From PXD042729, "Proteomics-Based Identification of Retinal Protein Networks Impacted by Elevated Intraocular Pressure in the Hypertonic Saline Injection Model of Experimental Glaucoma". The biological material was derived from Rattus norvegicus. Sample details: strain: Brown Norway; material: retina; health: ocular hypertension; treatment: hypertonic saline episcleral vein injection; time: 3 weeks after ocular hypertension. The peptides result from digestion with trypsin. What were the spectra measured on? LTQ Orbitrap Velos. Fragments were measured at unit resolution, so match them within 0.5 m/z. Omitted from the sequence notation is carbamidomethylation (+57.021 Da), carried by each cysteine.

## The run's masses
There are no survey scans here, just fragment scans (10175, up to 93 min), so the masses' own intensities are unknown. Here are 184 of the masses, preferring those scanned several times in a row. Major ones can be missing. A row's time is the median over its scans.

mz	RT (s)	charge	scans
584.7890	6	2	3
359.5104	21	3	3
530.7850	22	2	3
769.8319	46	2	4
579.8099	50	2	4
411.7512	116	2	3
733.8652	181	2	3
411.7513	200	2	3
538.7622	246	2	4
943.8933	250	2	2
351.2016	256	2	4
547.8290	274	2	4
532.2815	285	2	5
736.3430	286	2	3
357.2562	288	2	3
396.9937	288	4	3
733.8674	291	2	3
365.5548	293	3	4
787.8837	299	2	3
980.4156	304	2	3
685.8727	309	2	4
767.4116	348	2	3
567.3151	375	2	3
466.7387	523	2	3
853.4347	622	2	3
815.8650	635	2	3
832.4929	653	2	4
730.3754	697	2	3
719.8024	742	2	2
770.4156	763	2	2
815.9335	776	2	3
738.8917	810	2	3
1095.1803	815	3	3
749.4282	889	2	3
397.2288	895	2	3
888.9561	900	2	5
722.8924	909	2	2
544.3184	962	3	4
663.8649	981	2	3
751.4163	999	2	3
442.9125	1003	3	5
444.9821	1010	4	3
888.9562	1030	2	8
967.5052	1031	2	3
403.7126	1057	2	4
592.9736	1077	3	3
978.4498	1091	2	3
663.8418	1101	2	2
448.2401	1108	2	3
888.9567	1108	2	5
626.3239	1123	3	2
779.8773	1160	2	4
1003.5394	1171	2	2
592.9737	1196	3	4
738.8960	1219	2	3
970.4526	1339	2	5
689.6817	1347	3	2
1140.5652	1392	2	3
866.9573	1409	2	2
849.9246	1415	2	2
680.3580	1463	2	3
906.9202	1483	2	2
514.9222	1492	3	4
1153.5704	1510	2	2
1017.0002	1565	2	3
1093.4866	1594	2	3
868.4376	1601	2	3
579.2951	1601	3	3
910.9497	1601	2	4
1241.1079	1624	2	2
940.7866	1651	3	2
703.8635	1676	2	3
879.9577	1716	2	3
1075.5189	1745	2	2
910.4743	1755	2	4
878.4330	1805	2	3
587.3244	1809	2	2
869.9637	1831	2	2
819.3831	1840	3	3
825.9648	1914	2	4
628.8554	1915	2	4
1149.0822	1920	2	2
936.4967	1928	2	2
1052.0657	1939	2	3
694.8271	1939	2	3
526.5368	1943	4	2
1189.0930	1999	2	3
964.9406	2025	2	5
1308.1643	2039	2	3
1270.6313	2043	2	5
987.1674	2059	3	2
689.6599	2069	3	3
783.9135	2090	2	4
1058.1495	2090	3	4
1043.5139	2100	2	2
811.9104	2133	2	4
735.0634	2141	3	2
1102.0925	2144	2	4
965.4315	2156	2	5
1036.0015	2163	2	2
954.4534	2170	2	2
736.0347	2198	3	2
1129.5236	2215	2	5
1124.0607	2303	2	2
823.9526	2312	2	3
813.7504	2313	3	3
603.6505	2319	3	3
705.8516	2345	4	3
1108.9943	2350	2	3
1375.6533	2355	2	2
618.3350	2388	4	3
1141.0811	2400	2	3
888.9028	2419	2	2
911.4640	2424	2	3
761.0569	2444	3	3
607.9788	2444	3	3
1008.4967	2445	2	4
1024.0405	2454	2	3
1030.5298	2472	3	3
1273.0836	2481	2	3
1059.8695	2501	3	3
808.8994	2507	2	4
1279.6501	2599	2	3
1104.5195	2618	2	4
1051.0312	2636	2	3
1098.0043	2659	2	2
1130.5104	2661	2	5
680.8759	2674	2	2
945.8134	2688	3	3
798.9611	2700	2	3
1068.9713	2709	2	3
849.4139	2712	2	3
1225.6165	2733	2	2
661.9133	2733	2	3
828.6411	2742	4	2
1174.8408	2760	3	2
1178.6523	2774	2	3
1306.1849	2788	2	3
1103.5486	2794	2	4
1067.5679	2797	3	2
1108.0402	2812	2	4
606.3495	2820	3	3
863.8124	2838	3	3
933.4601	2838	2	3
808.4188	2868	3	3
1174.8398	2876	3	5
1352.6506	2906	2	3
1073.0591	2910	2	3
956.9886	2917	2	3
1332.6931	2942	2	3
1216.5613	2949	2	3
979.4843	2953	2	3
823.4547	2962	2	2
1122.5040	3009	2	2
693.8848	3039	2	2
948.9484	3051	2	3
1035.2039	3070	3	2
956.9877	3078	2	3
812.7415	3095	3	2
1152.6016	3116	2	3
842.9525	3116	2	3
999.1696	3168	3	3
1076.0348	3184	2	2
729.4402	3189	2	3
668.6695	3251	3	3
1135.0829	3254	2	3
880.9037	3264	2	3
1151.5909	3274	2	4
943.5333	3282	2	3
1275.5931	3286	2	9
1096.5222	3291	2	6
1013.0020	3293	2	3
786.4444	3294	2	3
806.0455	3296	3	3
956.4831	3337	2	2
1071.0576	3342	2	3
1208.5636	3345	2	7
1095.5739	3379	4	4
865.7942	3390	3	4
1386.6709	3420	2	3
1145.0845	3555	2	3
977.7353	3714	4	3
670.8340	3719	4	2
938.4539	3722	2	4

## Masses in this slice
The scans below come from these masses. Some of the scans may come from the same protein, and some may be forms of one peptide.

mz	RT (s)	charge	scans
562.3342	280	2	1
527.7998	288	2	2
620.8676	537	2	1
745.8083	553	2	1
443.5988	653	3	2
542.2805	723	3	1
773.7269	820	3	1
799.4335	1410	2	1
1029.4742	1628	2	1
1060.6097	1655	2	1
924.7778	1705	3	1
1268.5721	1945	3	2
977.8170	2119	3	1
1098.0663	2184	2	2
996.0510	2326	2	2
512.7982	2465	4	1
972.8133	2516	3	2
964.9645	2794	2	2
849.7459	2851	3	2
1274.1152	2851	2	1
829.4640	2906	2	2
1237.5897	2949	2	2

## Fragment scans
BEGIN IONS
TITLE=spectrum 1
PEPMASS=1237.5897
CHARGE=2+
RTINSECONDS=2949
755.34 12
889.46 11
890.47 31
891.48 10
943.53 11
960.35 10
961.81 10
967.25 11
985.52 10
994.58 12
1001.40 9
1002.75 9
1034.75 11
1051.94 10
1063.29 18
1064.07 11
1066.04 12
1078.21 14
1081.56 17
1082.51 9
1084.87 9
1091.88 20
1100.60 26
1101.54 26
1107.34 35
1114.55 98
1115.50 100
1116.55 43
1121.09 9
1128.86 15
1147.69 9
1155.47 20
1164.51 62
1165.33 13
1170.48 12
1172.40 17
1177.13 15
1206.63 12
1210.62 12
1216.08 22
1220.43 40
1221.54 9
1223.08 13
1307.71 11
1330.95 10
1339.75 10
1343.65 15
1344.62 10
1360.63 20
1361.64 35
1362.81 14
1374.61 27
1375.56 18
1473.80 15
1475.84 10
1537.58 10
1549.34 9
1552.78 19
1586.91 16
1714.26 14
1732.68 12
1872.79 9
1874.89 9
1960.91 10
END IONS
Explained peaks: y7 889.46; y9 +PQ 1114.55; y11 +FL 1374.61; y12 +V 1473.80; y13 +I 1586.91; b9 1001.40; b10 +V 1100.60; b12 +FL 1360.63; b20^2 1164.51; y10-NH3 1210.62; y19-H2O^2 1107.34; b7-H2O 755.34; b12-NH3 1343.65; b12-NH3 isotope 1344.62; y11 isotope 1375.56
Best match: DQGLTEEDIVFLPQPDKCIQE
Reliability: 90%
Protein: Prostaglandin-H2 D-isomerase (Ptgds, P22057)

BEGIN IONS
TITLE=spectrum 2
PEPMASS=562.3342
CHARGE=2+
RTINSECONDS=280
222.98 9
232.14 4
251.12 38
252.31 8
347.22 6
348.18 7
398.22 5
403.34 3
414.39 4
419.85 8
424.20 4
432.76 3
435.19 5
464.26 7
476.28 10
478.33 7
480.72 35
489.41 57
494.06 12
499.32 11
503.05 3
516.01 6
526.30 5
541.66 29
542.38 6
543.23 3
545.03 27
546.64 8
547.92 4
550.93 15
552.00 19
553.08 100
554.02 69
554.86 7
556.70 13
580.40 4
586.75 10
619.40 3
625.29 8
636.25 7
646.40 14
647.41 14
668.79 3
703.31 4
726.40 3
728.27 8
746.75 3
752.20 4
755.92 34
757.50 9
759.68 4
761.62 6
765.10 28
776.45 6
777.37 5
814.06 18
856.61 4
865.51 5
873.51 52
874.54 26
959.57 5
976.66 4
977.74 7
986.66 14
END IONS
Explained peaks: y6 646.40; y8 +NL 873.51; y9 +L 986.66; y9^2 494.06; b2 +HL 251.12; b4 +NL 478.33; b9 977.74; b9^2 489.41; y5-NH3 542.38; b3-H2O 347.22; b3-NH3 348.18; b9-H2O 959.57; a2 222.98; precursor-H2O^2 553.08; y5-NH3 isotope 543.23; y8 isotope 874.54
Best match: HLNLSGNKIK
Reliability: 98%
Protein: Acidic leucine-rich nuclear phosphoprotein 32 family member A (Anp32a, P49911)

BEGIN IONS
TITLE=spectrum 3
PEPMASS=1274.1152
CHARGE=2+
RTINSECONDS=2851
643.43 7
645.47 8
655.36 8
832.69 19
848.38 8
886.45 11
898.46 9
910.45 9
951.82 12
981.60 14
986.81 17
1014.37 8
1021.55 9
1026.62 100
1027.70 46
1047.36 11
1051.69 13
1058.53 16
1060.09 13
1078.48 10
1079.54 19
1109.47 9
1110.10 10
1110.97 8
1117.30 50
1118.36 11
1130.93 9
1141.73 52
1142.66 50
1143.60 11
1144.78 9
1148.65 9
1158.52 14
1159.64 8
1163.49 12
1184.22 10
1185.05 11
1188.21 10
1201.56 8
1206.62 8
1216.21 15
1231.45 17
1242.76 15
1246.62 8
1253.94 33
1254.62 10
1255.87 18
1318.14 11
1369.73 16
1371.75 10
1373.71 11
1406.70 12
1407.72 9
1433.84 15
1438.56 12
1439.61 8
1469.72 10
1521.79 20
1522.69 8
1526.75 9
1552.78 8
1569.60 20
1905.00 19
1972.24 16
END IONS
Explained peaks: y8 1026.62; y9 +N[Deamidated] 1141.73; y10 +L 1254.62; y12 +TN 1469.72; y16^2 986.81; y17^2 +F 1060.09; b9 1078.48; b12 +TNL 1406.70; b13 +N[Deamidated] 1521.79; y8 isotope 1027.70; b12 isotope 1407.72; b13 isotope 1522.69
Best match: SLDLFNCEVTNLN[Deamidated]AYRENVFK
Reliability: 85%
Protein: Acidic leucine-rich nuclear phosphoprotein 32 family member A (Anp32a, P49911)

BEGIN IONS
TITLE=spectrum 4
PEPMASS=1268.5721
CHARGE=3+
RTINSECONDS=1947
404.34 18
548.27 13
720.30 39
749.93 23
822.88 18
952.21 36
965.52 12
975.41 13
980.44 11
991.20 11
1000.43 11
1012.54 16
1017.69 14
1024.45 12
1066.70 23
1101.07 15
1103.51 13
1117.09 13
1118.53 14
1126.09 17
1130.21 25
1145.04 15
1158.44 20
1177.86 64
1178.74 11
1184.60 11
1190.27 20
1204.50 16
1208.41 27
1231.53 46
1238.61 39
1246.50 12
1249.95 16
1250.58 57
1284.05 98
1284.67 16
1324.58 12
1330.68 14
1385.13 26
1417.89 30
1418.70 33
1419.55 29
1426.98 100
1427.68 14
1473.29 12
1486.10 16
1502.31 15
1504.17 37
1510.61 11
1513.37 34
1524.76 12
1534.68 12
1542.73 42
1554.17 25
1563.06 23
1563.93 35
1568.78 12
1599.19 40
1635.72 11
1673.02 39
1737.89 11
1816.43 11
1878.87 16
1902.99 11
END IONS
Explained peaks: y5 720.30; y10 1250.58; y12 +PA 1418.70; y17 1902.99; y22^2 1177.86; y24^2 +PN[Deamidated] 1284.05; y27^2 +GTQ 1426.98; y30^2 +TGD 1563.06; y31^2 +A 1599.19; y33^3 +EF 1158.44; b12 1238.61; b31^2 1542.73; y27-H2O^2 1417.89; b24-H2O^2 1184.60; y12 isotope 1419.55
Best match: MSLEFATGDGTQPN[Deamidated]GGLSHTGTPKPAGVQMDQPCCR
Reliability: 60%
Protein: Endophilin-A1 (Sh3gl2, O35179), if the peptide is right

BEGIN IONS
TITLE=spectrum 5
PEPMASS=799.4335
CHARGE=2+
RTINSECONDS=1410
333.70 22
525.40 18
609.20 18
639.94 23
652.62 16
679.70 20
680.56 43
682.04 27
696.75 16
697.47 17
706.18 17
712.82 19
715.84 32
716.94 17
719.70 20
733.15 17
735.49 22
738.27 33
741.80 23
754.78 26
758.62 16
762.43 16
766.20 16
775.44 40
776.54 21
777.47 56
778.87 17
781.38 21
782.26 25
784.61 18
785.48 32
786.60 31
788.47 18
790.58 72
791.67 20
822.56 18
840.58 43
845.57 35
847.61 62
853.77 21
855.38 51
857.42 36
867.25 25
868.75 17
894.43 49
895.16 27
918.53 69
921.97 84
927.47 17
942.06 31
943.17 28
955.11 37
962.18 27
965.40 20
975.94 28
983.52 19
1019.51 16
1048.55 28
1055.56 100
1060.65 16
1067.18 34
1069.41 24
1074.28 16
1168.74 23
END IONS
Explained peaks: y9 847.61; y10 +A 918.53; y11 +H 1055.56; y12 +L 1168.74; b6 680.56; b8 +AA 822.56; b5-H2O 525.40; precursor-H2O^2 790.58
Best match: STQLLHAAAAEASLSK
Reliability: 90%
Protein: AP2-associated protein kinase 1 (Aak1, P0C1X8)

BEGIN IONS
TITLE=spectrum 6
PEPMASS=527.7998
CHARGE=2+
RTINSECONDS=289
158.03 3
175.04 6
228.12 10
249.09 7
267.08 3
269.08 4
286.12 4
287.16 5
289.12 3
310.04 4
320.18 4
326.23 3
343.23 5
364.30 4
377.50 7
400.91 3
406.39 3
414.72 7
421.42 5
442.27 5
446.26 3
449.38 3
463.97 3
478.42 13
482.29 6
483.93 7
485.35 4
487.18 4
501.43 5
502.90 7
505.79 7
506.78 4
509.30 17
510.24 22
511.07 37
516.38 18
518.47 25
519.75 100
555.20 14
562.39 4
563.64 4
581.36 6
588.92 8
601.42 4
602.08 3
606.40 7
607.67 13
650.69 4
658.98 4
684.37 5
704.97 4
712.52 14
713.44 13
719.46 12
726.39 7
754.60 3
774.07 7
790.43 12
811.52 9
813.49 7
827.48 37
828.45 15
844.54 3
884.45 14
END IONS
Explained peaks: y5 501.43; y7 +PN 712.52; y8 +D 827.48; y9^2 +K 478.42; b2 +VK 228.12; b3 +D 343.23; b8 811.52; b3-NH3 326.23; precursor-NH3^2 519.75; y8 isotope 828.45
Best match: VKDPNSGLPK
Reliability: 65%
Protein: Drebrin-like protein (Dbnl, Q9JHL4), if the peptide is right

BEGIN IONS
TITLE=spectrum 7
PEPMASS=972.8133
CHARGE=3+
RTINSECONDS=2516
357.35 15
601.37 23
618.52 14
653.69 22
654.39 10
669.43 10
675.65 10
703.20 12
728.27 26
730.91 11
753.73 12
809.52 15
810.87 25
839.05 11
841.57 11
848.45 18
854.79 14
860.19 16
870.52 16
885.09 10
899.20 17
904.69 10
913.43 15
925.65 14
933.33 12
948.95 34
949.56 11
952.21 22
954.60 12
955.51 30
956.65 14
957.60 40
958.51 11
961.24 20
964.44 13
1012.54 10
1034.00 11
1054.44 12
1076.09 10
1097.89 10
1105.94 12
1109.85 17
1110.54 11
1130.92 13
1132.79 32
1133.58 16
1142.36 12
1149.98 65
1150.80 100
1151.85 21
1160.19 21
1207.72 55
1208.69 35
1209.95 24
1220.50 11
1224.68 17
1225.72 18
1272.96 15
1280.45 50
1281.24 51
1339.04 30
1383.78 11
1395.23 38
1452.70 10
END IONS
Explained peaks: y3 +PLK 357.35; y7 809.52; y9 +NW 1109.85; y10 +D 1224.68; y12^2 +MV 728.27; y15^2 +EEL 913.43; y16^2 +A 948.95; y20^2 1149.98; y21^2 +N[Deamidated] 1207.72; y22^2 +F 1281.24; b5 618.52; b11 1220.50; b12^2 +E 675.65; b18^2 1054.44; b19^2 +R 1132.79; b22^2 +PAQ 1280.45; b5-NH3 601.37; b16^2 or y15-H2O^2 904.69
Best match: KLNFN[Deamidated]SEGEAEELMVDNWRPAQPLK
Reliability: 95%
Protein: Carbonic anhydrase 2 (Ca2, P27139)

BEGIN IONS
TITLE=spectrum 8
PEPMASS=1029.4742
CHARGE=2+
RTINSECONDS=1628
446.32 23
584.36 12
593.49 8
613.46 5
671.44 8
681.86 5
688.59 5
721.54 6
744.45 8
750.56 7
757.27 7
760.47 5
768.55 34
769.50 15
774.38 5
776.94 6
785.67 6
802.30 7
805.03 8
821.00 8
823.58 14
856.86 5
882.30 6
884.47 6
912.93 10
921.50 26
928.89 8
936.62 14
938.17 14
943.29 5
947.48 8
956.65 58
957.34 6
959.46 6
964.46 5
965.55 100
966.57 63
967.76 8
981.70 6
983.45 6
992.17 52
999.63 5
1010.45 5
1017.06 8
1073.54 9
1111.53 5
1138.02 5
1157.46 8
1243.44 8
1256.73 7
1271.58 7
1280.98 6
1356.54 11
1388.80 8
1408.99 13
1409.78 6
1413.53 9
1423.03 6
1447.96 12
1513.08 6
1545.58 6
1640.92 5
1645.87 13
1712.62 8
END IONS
Explained peaks: none made
Best match: no confident match

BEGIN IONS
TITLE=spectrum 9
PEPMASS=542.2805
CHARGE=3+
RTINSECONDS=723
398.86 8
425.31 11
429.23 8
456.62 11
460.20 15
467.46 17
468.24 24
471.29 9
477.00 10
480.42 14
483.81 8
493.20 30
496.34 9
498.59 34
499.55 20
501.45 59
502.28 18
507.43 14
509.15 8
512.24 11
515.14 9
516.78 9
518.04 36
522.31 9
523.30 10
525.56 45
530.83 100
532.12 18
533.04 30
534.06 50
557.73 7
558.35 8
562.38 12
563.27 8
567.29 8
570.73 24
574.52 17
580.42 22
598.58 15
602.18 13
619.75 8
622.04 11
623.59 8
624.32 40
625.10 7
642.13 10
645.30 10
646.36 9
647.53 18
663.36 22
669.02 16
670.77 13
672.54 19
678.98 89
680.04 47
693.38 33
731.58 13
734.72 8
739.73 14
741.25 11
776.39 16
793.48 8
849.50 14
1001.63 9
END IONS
Explained peaks: y5 562.38; y6 +T 663.36; y7 +I 776.39; y9 +PQ 1001.63; y9^2 501.45; y10^2 +I 557.73; y11^2 +Q 622.04; y12^2 +N 678.98; y13^3 +H 498.59; b5 624.32; b7 +PQ 849.50; b7^2 425.31; y6-H2O 645.30
Best match: MHNQIPQITSDGKR
Reliability: 99%
Protein: ATP-dependent RNA helicase DDX1 (Ddx1, Q641Y8)

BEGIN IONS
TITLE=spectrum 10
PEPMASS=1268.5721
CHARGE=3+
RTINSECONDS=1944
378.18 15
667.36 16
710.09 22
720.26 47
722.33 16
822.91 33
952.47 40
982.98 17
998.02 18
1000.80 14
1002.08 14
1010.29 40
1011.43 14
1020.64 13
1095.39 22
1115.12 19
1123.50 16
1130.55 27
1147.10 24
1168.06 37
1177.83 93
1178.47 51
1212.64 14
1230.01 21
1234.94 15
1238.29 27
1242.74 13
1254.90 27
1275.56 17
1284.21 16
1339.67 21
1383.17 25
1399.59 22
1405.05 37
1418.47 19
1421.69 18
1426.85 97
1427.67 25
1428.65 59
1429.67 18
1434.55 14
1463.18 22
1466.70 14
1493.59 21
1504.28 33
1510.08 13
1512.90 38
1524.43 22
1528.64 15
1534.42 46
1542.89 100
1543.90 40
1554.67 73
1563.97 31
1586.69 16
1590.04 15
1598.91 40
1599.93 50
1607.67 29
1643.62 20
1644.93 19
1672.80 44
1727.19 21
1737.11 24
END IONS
Explained peaks: y5 720.26; y12 1418.47; y14 +PK 1643.62; y18^2 1020.64; y22^2 1177.83; y23^2 +N[Deamidated] 1234.94; y27^2 1426.85; y29^2 +GD 1512.90; y31^2 +AT 1598.91; y33^2 +EF 1737.11; b9 952.47; b20^2 1002.08; b31^2 1542.89; y13-H2O 1528.64; y12^2 or y19^3 710.09
Best match: MSLEFATGDGTQPN[Deamidated]GGLSHTGTPKPAGVQMDQPCCR
Reliability: 50%
Lower-ranked matches: MSLEFATGDGTQPNGGLSHTGTPKPAGVQ[Deamidated]MDQPCCR (35%)
Protein: Endophilin-A1 (Sh3gl2, O35179)

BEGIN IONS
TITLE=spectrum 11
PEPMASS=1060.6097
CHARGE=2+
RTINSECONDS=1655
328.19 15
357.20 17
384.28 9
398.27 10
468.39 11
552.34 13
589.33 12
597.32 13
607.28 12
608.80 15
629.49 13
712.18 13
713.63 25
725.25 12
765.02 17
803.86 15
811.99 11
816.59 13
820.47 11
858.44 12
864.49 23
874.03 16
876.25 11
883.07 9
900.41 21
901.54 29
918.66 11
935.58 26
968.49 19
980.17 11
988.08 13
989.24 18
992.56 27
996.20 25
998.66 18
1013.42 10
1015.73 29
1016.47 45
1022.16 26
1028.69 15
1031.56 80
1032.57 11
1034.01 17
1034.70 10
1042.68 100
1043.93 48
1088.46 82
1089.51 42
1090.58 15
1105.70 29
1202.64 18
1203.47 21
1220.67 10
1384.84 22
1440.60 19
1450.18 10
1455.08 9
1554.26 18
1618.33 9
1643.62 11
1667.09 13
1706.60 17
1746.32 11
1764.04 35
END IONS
Explained peaks: y3 +PLK 357.20; y9 1015.73; y12 +KIK 1384.84; y17^2 935.58; b8 864.49; b10 +IK 1105.70; b11 +D 1220.67; b16 1764.04; y4-H2O 468.39; b11-H2O 1202.64
Best match: HLNLSGNKIKDLSTIEPLK
Reliability: 90%
Protein: Acidic leucine-rich nuclear phosphoprotein 32 family member A (Anp32a, P49911)

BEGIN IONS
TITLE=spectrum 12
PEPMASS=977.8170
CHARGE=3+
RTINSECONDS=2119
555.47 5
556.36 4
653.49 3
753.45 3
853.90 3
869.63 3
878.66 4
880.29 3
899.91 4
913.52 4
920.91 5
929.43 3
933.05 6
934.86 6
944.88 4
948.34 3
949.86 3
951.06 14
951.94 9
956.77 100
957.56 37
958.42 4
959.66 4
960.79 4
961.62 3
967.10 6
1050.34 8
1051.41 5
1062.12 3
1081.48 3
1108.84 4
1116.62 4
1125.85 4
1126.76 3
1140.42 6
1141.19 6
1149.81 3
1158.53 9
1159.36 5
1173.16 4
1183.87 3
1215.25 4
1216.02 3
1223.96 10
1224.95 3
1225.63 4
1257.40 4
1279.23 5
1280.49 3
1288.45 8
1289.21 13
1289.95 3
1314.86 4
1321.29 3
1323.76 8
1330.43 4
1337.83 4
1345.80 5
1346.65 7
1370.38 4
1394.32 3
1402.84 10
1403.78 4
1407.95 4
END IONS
Explained peaks: y6 653.49; y11 1323.76; y16^2 956.77; y18^2 +GE 1050.34; y20^2 +SE 1158.53; y23^2 +NFN 1345.80; b18^2 1062.12; b21^2 +RPA 1223.96
Best match: KLNFNSEGEAEELM[Oxidation]VDNWRPAQPLK
Reliability: 99%
Protein: Carbonic anhydrase 2 (Ca2, P27139)

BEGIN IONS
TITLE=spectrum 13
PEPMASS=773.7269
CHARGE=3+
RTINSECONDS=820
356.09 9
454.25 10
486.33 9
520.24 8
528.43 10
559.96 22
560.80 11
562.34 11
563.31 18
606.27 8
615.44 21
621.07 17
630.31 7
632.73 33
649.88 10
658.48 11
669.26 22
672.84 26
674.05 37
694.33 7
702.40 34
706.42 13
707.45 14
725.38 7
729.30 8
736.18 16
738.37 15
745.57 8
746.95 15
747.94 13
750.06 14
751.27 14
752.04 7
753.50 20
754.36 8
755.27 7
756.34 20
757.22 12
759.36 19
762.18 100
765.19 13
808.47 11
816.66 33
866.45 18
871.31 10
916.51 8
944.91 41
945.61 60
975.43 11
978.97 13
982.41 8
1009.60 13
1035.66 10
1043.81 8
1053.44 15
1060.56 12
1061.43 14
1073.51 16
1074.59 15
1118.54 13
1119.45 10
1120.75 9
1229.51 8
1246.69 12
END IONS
Explained peaks: y6 706.42; y9 +PEE 1061.43; y10 +G 1118.54; y10^2 559.96; y11 +Q 1246.69; y15^2 816.66; y17^2 +TV 916.51; y18^2 +G 944.91; y20^3 +SK 702.40; b11 1073.51; b17^2 871.31; b21^3 725.38; y11-NH3 1229.51; b11-H2O^2 528.43; y10 isotope 1119.45
Best match: NTSKGTVTGQVQGPEEKVNSMK
Reliability: 90%
Protein: Acylphosphatase-2 (Acyp2, P35745)

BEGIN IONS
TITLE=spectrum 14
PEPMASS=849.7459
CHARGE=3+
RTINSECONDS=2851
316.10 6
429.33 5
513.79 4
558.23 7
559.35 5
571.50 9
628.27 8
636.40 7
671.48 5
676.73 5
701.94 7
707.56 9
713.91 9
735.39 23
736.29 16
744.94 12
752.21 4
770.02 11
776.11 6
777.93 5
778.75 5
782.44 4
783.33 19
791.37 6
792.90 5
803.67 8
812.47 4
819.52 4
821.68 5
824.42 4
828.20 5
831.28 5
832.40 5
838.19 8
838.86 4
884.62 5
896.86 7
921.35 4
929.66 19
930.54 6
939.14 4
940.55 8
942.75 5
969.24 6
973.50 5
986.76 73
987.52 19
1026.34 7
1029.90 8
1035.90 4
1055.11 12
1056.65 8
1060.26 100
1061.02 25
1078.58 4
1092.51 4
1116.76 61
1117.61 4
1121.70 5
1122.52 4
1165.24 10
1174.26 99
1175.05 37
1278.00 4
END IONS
The same neutral mass as scan 3, in a different charge state and at about the same time. Shared peaks include scan 3's b9, y16^2 and y17^2.
Explained peaks: y5 636.40; y9^2 571.50; y10^2 +L 628.27; y12^2 +TN 735.39; y15^2 +CEV 929.66; y16^2 +N 986.76; y17^2 +F 1060.26; y18^2 +L 1116.76; y18^3 744.94; y19^2 +D 1174.26; y19^3 783.33; b3 +SLD 316.10; b4 +L 429.33; b9 1078.58; y19-H2O^2 1165.24; b5-H2O 558.23
Best match: SLDLFNCEVTNLN[Deamidated]AYRENVFK
Reliability: 75%
Lower-ranked matches: SLDLFNCEVTN[Deamidated]LNAYRENVFK (15%)
Protein: Acidic leucine-rich nuclear phosphoprotein 32 family member A (Anp32a, P49911)

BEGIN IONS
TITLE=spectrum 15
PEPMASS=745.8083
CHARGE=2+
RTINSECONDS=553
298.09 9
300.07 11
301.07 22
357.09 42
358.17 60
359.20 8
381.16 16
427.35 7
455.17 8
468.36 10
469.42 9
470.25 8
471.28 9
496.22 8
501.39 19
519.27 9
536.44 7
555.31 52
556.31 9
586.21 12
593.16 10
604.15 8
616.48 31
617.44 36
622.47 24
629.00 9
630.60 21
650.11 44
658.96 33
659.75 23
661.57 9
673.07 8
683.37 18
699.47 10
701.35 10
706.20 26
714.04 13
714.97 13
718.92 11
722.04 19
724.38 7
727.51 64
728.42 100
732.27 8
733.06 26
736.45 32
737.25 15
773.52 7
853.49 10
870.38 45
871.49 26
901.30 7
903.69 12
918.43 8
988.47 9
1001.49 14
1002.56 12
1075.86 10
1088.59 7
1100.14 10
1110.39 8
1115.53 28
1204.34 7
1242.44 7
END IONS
Explained peaks: y3 +YAK 381.16; y4 +S 468.36; y5 +S 555.31; y8 +EGE 870.38; y9 +M 1001.49; y9^2 501.39; y10 +N 1115.53; y13^2 +GGS 658.96; b12 1110.39; y7-NH3 724.38; y12-NH3 1242.44; b5-H2O 358.17; b7-NH3 604.15; b8-H2O 732.27; b10-H2O 918.43; precursor-H2O^2 736.45; b5-H2O isotope 359.20; y5 isotope 556.31; y8 isotope 871.49
Best match: SSGGSNMEGESSYAK
Reliability: 99%
Protein: Seminal vesicle secretory protein 4 (Svs4, P02783)

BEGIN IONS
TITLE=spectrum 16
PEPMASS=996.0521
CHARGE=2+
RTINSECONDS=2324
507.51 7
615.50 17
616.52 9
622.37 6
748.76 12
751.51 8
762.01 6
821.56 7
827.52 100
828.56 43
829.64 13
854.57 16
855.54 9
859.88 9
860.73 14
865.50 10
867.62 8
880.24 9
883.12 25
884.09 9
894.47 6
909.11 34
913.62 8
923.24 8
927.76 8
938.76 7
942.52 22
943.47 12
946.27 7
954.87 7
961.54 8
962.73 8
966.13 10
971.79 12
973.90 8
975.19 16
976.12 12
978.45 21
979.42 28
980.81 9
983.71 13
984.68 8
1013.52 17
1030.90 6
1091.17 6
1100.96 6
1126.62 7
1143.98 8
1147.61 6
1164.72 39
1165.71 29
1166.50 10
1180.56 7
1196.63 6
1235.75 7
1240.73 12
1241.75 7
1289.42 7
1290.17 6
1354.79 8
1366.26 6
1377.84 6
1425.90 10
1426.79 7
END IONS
Explained peaks: y6 615.50; y8 +PD 827.52; y9 +D 942.52; y10 +A 1013.52; y10^2 507.51; y11 +L 1126.62; y12 +N 1240.73; y17^2 854.57; y18^2 +G 883.12; b8 751.51; b9 +N 865.50; b10 +L 978.45; b12 +AD 1164.72; b19^2 909.11; b10-NH3 961.54; b12-NH3 1147.61; y6 isotope 616.52; y8 isotope 828.56; y9 isotope 943.47; b12 isotope 1165.71; y12 isotope 1241.75
Best match: LLGPDAAINLADPDGALAKR
Reliability: 99%
Protein: Dynactin subunit 2 (Dctn2, Q6AYH5)

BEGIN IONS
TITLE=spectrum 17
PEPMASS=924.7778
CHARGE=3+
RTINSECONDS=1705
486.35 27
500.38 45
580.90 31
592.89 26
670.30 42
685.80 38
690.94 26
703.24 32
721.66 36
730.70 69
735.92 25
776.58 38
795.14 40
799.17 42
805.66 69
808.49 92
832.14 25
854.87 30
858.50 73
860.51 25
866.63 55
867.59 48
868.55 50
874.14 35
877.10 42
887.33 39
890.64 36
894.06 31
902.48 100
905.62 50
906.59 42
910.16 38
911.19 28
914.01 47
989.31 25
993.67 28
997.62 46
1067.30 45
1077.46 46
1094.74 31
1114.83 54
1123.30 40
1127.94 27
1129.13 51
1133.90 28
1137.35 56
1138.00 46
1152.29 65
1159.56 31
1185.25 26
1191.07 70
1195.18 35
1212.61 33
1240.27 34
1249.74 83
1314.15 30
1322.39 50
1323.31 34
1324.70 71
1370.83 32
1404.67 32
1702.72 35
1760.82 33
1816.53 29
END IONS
Explained peaks: y4 500.38; y7 +KET 858.50; y10 +LGV 1127.94; y11^2 +G 592.89; y13 +GE 1370.83; b8 866.63; b14^2 795.14; b21^2 1137.35; b23^2 +PQ 1249.74; b13^2 or y6 730.70
Best match: RTGYESGDYEMLGEGLGVKETPQQK
Reliability: 90%
Protein: Dynactin subunit 2 (Dctn2, Q6AYH5)

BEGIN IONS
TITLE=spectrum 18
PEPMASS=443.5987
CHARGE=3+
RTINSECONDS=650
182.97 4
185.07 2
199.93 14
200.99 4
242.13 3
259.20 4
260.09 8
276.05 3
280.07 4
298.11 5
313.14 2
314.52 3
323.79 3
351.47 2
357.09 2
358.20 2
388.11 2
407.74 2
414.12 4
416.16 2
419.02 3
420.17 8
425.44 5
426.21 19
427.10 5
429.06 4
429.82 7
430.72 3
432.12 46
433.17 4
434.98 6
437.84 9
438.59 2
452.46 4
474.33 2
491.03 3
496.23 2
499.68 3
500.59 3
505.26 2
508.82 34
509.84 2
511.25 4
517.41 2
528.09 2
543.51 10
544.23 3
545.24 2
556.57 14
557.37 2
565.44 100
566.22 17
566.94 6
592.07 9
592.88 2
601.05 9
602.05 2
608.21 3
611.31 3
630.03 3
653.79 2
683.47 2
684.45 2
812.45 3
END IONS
Explained peaks: y2 +EK 276.05; y5^2 +ELK 323.79; y7^2 +KE 452.46; y8^2 +L 508.82; y9^2 +L 565.44; b2 +AQ 199.93; b4 +LL 426.21; b7 +KEE 812.45; b10^2 +LKE 592.07; y9-H2O^2 556.57; precursor-H2O^3 437.84; b4 isotope 427.10
Best match: AQLLKEELKEK
Reliability: 99%
Protein: Prostaglandin-H2 D-isomerase (Ptgds, P22057)

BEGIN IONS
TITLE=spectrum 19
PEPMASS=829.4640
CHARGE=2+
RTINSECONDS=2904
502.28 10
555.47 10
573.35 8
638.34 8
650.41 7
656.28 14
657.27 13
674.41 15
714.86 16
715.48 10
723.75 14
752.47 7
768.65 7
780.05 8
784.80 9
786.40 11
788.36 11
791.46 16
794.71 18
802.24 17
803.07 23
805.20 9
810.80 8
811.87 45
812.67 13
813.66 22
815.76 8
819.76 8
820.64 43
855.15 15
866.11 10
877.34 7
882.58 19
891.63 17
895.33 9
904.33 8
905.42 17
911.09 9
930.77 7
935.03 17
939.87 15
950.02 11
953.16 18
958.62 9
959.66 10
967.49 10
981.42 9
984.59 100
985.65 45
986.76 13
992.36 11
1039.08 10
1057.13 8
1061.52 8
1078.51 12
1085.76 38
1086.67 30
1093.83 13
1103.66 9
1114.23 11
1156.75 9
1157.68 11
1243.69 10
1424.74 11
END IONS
Explained peaks: y8 984.59; y9 +T 1085.76; y10 +A 1156.75; y11 +S 1243.69; b5 502.28; b6 +A 573.35; b7 +T 674.41; b13 1424.74; b6-H2O 555.47; precursor-H2O^2 820.64; y8 isotope 985.65; y9 isotope 1086.67
Best match: LVDSSATPIWQLISK
Reliability: 90%
Protein: Ubiquitin-like protein 4A (Ubl4a, B2GV38)

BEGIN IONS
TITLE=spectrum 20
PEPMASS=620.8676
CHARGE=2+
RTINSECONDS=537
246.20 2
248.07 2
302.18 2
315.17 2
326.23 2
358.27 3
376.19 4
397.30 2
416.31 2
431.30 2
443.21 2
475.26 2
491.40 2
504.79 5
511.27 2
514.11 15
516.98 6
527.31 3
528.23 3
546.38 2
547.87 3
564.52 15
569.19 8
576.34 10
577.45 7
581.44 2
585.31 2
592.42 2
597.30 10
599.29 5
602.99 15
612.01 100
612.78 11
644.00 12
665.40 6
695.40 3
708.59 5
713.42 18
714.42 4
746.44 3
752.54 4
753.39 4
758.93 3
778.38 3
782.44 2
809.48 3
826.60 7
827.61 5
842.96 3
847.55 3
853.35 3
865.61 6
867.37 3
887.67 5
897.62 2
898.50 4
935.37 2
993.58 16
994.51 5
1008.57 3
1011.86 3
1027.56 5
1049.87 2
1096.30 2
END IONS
Explained peaks: y2 +TK 248.07; y3 +K 376.19; y5 +SI 576.34; y6 +H 713.42; y7 +L 826.60; y9^2 +EA 514.11; y10^2 +T 564.52; b6 665.40; b7 +S 752.54; b8 +I 865.61; b9 +K 993.58; y3-H2O 358.27; y6-H2O 695.40; y7-NH3 809.48; y9-H2O 1008.57; b3-H2O 326.23; b8-H2O 847.55; precursor-H2O^2 612.01; y6 isotope 714.42; y7 isotope 827.61; b9 isotope 994.51
Best match: ITEALHSIKTK
Reliability: 99%
Protein: Carbonic anhydrase 2 (Ca2, P27139)

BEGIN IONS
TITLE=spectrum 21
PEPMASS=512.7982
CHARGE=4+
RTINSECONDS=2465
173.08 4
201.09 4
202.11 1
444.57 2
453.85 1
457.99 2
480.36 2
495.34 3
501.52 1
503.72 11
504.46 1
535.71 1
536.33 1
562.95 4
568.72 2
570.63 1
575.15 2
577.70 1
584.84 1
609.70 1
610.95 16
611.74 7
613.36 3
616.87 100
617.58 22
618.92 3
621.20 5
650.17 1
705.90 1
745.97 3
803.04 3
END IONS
Explained peaks: none made
Best match: no peptide assigned

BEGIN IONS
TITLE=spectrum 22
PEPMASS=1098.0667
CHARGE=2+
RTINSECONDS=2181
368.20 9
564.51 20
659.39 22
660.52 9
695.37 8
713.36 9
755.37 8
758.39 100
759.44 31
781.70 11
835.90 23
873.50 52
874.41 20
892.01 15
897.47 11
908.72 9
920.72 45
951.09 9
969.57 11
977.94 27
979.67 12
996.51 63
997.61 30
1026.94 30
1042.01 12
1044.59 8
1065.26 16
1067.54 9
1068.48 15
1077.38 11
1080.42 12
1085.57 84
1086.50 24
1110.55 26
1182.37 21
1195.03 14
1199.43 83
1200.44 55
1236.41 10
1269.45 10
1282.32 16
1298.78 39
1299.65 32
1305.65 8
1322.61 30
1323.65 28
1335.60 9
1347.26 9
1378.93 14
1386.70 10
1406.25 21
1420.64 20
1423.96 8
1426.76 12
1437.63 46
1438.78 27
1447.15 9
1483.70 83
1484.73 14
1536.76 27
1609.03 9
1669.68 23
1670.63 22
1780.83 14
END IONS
Explained peaks: y7 659.39; y8 +V 758.39; y9 +D 873.50; y11 +PD 1085.57; y12 +N 1199.43; y13 +V 1298.78; y14 +K 1426.76; y15 +G 1483.70; y16 +W 1669.68; y16^2 835.90; y17^2 +L 892.01; y18^2 +G 920.72; y19^2 +N 977.94; y20^2 +V 1026.94; b9 897.47; b10 +V 996.51; b11 +N 1110.55; b13 +PD 1322.61; b14 +D 1437.63; b15 +V 1536.76; y11-NH3 1068.48; b7-NH3 695.37; b13-NH3 1305.65; b14-NH3 1420.64; y7 isotope 660.52; y8 isotope 759.44; y9 isotope 874.41; b10 isotope 997.61; y11 isotope 1086.50; y12 isotope 1200.44; y13 isotope 1299.65; b13 isotope 1323.65; b14 isotope 1438.78; y15 isotope 1484.73; y16 isotope 1670.63
Best match: AAVNGLWGKVNPDDVGGEALGR
Reliability: 99%
Protein: Hemoglobin subunit beta-1 (Hbb, P02091) (or a close relative)

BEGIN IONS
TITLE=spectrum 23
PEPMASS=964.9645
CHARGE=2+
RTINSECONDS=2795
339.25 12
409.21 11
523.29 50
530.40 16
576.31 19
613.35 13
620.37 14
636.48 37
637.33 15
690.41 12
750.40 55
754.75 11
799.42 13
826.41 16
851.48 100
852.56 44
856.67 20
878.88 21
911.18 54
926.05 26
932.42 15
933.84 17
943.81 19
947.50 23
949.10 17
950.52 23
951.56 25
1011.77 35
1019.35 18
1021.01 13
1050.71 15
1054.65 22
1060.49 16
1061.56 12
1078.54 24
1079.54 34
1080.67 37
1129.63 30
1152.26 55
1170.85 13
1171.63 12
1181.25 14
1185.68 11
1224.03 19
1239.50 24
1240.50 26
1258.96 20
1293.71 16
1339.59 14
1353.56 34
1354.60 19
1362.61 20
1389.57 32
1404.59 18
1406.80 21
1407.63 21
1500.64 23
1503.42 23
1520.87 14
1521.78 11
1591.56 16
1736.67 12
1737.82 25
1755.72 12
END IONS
Compared with scan 3, the neutral mass is about 618.30 Da lighter. The peaks in common include scan 3's b9 and b12. Moved by the same mass: that scan's y9 to 523.29 (y4 here), y10 to 636.48 (y5 here), y12 to 851.48 (y7 here).
Explained peaks: y3 +AYR 409.21; y4 +N 523.29; y5 +L 636.48; y6 +N 750.40; y7 +T 851.48; y8 +V 950.52; y9 +E 1079.54; y10 +C 1239.50; y10^2 620.37; y11 +N 1353.56; y12 +F 1500.64; b5 576.31; b6 +N 690.41; b9 +CEV 1078.54; b11 +TN 1293.71; b12 +L 1406.80; b9-H2O 1060.49; b15-NH3 1737.82; y5 isotope 637.33; y7 isotope 852.56; y11 isotope 1354.60; b12 isotope 1407.63
Best match: SLDLFNCEVTNLNAYR
Reliability: 99%
Protein: Acidic leucine-rich nuclear phosphoprotein 32 family member A (Anp32a, P49911)

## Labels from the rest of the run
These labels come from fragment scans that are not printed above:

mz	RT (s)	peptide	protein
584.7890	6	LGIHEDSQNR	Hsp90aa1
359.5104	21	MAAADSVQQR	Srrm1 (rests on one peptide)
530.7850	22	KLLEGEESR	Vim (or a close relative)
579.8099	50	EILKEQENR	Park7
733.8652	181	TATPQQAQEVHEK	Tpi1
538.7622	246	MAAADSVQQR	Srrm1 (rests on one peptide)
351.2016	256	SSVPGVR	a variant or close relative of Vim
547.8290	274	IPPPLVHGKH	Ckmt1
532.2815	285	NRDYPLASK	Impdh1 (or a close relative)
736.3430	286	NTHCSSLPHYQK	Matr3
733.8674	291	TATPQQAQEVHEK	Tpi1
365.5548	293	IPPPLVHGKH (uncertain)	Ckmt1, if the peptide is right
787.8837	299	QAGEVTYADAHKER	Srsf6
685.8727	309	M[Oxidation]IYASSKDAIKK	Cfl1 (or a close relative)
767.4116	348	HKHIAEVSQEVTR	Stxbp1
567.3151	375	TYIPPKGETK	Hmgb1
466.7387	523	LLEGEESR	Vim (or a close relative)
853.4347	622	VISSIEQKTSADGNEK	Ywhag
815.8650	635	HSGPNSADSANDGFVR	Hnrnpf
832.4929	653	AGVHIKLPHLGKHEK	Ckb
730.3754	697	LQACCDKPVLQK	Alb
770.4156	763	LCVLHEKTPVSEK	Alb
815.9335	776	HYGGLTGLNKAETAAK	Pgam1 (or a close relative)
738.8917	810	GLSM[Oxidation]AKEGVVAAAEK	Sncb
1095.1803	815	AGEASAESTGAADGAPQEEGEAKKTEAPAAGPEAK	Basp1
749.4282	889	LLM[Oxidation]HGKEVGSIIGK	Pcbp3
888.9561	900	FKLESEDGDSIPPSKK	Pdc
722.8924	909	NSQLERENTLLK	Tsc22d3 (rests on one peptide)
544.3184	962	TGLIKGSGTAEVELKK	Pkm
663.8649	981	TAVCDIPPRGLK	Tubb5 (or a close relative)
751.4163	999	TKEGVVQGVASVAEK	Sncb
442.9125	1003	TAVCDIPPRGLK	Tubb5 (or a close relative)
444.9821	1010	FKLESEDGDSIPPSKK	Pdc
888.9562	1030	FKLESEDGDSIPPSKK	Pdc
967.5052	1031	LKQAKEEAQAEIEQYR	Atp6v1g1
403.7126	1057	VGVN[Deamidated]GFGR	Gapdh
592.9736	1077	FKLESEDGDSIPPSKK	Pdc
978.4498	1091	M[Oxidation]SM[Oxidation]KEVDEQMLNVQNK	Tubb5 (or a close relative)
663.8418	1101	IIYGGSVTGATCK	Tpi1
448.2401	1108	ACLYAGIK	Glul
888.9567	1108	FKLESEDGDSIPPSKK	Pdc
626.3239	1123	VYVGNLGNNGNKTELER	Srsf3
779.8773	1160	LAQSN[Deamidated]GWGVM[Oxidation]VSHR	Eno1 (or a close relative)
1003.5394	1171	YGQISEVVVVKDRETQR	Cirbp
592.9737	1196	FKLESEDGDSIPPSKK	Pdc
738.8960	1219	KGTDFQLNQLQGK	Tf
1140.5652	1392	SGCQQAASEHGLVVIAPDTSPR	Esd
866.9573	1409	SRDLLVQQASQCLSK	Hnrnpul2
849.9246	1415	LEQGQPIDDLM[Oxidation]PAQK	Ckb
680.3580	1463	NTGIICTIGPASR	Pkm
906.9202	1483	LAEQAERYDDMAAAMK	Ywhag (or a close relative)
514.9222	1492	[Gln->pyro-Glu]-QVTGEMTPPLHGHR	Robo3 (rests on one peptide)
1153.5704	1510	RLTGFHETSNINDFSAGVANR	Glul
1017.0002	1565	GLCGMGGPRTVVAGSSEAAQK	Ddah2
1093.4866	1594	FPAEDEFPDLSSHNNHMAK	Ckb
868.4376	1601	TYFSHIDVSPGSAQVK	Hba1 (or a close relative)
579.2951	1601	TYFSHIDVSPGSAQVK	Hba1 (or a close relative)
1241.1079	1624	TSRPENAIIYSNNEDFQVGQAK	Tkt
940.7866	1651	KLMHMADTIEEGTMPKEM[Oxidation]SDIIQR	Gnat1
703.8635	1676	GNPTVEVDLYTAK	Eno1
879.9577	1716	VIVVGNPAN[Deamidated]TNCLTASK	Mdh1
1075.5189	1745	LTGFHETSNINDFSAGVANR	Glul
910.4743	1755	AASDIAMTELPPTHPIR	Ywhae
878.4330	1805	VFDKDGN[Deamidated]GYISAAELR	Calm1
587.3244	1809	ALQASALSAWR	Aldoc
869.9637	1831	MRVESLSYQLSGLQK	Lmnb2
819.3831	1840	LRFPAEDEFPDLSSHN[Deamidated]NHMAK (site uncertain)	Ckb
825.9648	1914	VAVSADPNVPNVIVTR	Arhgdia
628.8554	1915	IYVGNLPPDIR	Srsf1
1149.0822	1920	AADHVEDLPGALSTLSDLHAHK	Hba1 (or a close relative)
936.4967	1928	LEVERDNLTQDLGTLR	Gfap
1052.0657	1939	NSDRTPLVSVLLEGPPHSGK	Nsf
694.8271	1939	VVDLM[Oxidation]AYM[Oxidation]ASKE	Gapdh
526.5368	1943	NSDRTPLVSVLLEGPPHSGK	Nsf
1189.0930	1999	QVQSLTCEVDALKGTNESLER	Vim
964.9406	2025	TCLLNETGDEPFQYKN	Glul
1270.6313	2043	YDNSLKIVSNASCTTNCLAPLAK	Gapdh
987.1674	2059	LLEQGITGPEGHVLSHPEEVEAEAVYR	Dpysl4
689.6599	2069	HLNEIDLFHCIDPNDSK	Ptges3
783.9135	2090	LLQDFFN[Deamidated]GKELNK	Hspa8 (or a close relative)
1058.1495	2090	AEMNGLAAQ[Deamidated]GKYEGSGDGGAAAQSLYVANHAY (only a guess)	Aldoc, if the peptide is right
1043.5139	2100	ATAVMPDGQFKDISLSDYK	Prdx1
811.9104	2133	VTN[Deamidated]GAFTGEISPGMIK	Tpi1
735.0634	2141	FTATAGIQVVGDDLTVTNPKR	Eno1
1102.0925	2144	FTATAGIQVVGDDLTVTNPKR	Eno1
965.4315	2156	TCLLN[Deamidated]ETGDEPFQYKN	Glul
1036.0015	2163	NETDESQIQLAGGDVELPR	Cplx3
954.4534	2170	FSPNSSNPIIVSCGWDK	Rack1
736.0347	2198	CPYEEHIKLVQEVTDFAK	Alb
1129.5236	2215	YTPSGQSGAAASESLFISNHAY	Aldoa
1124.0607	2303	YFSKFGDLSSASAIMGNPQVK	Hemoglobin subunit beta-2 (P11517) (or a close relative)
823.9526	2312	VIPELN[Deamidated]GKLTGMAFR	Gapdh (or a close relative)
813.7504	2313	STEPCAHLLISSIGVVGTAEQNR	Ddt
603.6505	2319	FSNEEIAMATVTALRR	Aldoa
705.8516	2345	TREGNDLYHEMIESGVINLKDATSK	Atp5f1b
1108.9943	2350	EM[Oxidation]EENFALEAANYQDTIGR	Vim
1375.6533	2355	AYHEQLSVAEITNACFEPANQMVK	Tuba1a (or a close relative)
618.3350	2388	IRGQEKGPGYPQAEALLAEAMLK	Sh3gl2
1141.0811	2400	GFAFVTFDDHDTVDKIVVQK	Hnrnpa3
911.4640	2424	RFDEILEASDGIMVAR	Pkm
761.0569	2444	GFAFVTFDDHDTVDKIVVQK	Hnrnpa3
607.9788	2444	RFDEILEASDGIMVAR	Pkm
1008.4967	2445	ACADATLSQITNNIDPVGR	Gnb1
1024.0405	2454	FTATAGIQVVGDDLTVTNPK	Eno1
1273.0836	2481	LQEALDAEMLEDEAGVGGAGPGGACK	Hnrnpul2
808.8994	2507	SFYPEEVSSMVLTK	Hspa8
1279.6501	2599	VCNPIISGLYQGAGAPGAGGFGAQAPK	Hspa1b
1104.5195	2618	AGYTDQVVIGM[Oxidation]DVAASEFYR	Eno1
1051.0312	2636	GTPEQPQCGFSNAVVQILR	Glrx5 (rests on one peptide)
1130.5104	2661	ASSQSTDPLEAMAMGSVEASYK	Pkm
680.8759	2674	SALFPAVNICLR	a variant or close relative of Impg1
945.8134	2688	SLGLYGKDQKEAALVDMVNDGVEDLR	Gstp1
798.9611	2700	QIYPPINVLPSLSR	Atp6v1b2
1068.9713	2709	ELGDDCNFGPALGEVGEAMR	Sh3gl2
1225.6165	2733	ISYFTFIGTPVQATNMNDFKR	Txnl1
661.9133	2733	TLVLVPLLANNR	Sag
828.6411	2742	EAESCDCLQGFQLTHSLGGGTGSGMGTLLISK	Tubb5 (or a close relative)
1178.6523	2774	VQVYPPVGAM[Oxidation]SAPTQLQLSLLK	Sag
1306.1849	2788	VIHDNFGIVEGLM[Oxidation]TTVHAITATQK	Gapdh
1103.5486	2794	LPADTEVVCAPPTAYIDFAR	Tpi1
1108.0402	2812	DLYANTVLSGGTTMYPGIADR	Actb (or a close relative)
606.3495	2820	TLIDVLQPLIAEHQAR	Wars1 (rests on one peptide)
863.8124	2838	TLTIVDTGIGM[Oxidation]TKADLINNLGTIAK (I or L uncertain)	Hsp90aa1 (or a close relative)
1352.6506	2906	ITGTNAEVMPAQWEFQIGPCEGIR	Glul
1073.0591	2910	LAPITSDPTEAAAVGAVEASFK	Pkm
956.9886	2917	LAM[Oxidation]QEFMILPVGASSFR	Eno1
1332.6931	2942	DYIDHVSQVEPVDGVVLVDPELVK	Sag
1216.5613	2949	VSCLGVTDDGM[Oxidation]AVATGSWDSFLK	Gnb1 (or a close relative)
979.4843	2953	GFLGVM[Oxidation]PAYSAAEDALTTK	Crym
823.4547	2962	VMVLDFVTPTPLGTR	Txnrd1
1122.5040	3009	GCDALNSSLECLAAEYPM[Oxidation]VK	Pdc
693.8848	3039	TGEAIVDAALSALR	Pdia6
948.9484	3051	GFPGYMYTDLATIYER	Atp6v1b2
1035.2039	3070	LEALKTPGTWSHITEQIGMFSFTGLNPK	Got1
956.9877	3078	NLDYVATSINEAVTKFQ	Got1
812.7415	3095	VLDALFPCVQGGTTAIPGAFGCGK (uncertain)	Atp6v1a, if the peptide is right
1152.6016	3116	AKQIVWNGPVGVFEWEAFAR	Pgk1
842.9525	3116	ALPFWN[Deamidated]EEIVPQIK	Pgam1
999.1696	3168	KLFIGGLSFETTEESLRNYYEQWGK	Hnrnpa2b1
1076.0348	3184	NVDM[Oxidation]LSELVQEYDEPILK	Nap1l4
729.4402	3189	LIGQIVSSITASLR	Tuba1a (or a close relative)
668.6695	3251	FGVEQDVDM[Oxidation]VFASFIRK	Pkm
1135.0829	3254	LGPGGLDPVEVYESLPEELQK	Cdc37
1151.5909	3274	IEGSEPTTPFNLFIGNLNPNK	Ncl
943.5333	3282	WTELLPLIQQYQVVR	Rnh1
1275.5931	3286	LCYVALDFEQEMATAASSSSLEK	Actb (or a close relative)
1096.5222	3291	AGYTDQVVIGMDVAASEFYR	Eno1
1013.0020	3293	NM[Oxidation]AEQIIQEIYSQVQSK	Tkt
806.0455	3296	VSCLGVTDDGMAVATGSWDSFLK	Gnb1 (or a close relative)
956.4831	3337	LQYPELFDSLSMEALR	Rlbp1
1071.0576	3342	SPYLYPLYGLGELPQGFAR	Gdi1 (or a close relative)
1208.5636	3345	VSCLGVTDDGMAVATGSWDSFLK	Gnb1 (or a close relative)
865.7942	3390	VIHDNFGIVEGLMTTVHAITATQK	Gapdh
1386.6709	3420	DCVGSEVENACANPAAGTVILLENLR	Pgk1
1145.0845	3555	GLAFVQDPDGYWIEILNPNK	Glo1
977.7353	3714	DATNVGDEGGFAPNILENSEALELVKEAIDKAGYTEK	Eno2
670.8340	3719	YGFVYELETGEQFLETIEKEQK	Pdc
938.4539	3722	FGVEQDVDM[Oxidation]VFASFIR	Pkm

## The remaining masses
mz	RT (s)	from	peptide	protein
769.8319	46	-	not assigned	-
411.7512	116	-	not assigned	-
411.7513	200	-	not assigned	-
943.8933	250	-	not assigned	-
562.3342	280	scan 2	HLNLSGNKIK	Anp32a
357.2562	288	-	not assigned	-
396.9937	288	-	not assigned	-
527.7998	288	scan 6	VKDPNSGLPK (uncertain)	Dbnl, if the peptide is right
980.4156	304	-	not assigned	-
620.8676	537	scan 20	ITEALHSIKTK	Ca2
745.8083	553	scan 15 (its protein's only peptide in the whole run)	SSGGSNMEGESSYAK	Svs4 (rests on one peptide)
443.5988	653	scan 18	AQLLKEELKEK	Ptgds
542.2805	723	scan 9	MHNQIPQITSDGKR	Ddx1
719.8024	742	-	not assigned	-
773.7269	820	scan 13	NTSKGTVTGQVQGPEEKVNSMK	Acyp2
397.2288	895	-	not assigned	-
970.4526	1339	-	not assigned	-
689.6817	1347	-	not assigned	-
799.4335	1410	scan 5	STQLLHAAAAEASLSK	Aak1
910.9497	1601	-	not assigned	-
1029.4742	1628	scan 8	not assigned	-
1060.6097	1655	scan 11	HLNLSGNKIKDLSTIEPLK	Anp32a
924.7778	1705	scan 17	RTGYESGDYEMLGEGLGVKETPQQK	Dctn2
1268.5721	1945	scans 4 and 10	MSLEFATGDGTQPN[Deamidated]GGLSHTGTPKPAGVQMDQPCCR (uncertain)	Sh3gl2, if the peptide is right
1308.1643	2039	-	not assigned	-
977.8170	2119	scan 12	KLNFNSEGEAEELM[Oxidation]VDNWRPAQPLK	Ca2
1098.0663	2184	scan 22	AAVNGLWGKVNPDDVGGEALGR	Hbb (or a close relative)
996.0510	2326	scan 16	LLGPDAAINLADPDGALAKR	Dctn2
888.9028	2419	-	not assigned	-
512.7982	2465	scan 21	not assigned	-
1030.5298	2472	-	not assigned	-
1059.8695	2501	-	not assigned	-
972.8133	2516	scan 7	KLNFN[Deamidated]SEGEAEELMVDNWRPAQPLK	Ca2
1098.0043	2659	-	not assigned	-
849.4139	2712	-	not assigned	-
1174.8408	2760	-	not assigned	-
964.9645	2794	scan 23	SLDLFNCEVTNLNAYR	Anp32a
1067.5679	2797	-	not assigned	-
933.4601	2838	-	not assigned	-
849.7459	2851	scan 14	SLDLFNCEVTNLN[Deamidated]AYRENVFK (site uncertain)	Anp32a
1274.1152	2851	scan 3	SLDLFNCEVTNLN[Deamidated]AYRENVFK	Anp32a
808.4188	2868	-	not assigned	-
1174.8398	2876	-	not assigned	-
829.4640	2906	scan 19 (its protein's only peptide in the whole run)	LVDSSATPIWQLISK	Ubl4a (rests on one peptide)
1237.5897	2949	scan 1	DQGLTEEDIVFLPQPDKCIQE	Ptgds
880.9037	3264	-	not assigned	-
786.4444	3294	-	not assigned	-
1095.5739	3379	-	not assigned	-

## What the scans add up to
- Scans 1 and 18: 2 peptides of Prostaglandin-H2 D-isomerase (Ptgds, P22057). These scans cover residues 152-162 and 169-189 of its 189 residues.
- Scans 2, 3, 11, 14 and 23: 4 peptides of Acidic leucine-rich nuclear phosphoprotein 32 family member A (Anp32a, P49911). These scans cover residues 92-110 and 117-137 of its 247 residues.
- Scans 7, 12 and 20: 2 peptides of Carbonic anhydrase 2 (Ca2, P27139). These scans cover residues 159-169 and 227-251 of its 260 residues.
- Scans 16 and 17: 2 peptides of Dynactin subunit 2 (Dctn2, Q6AYH5). These scans cover residues 78-102 and 157-176 of its 402 residues.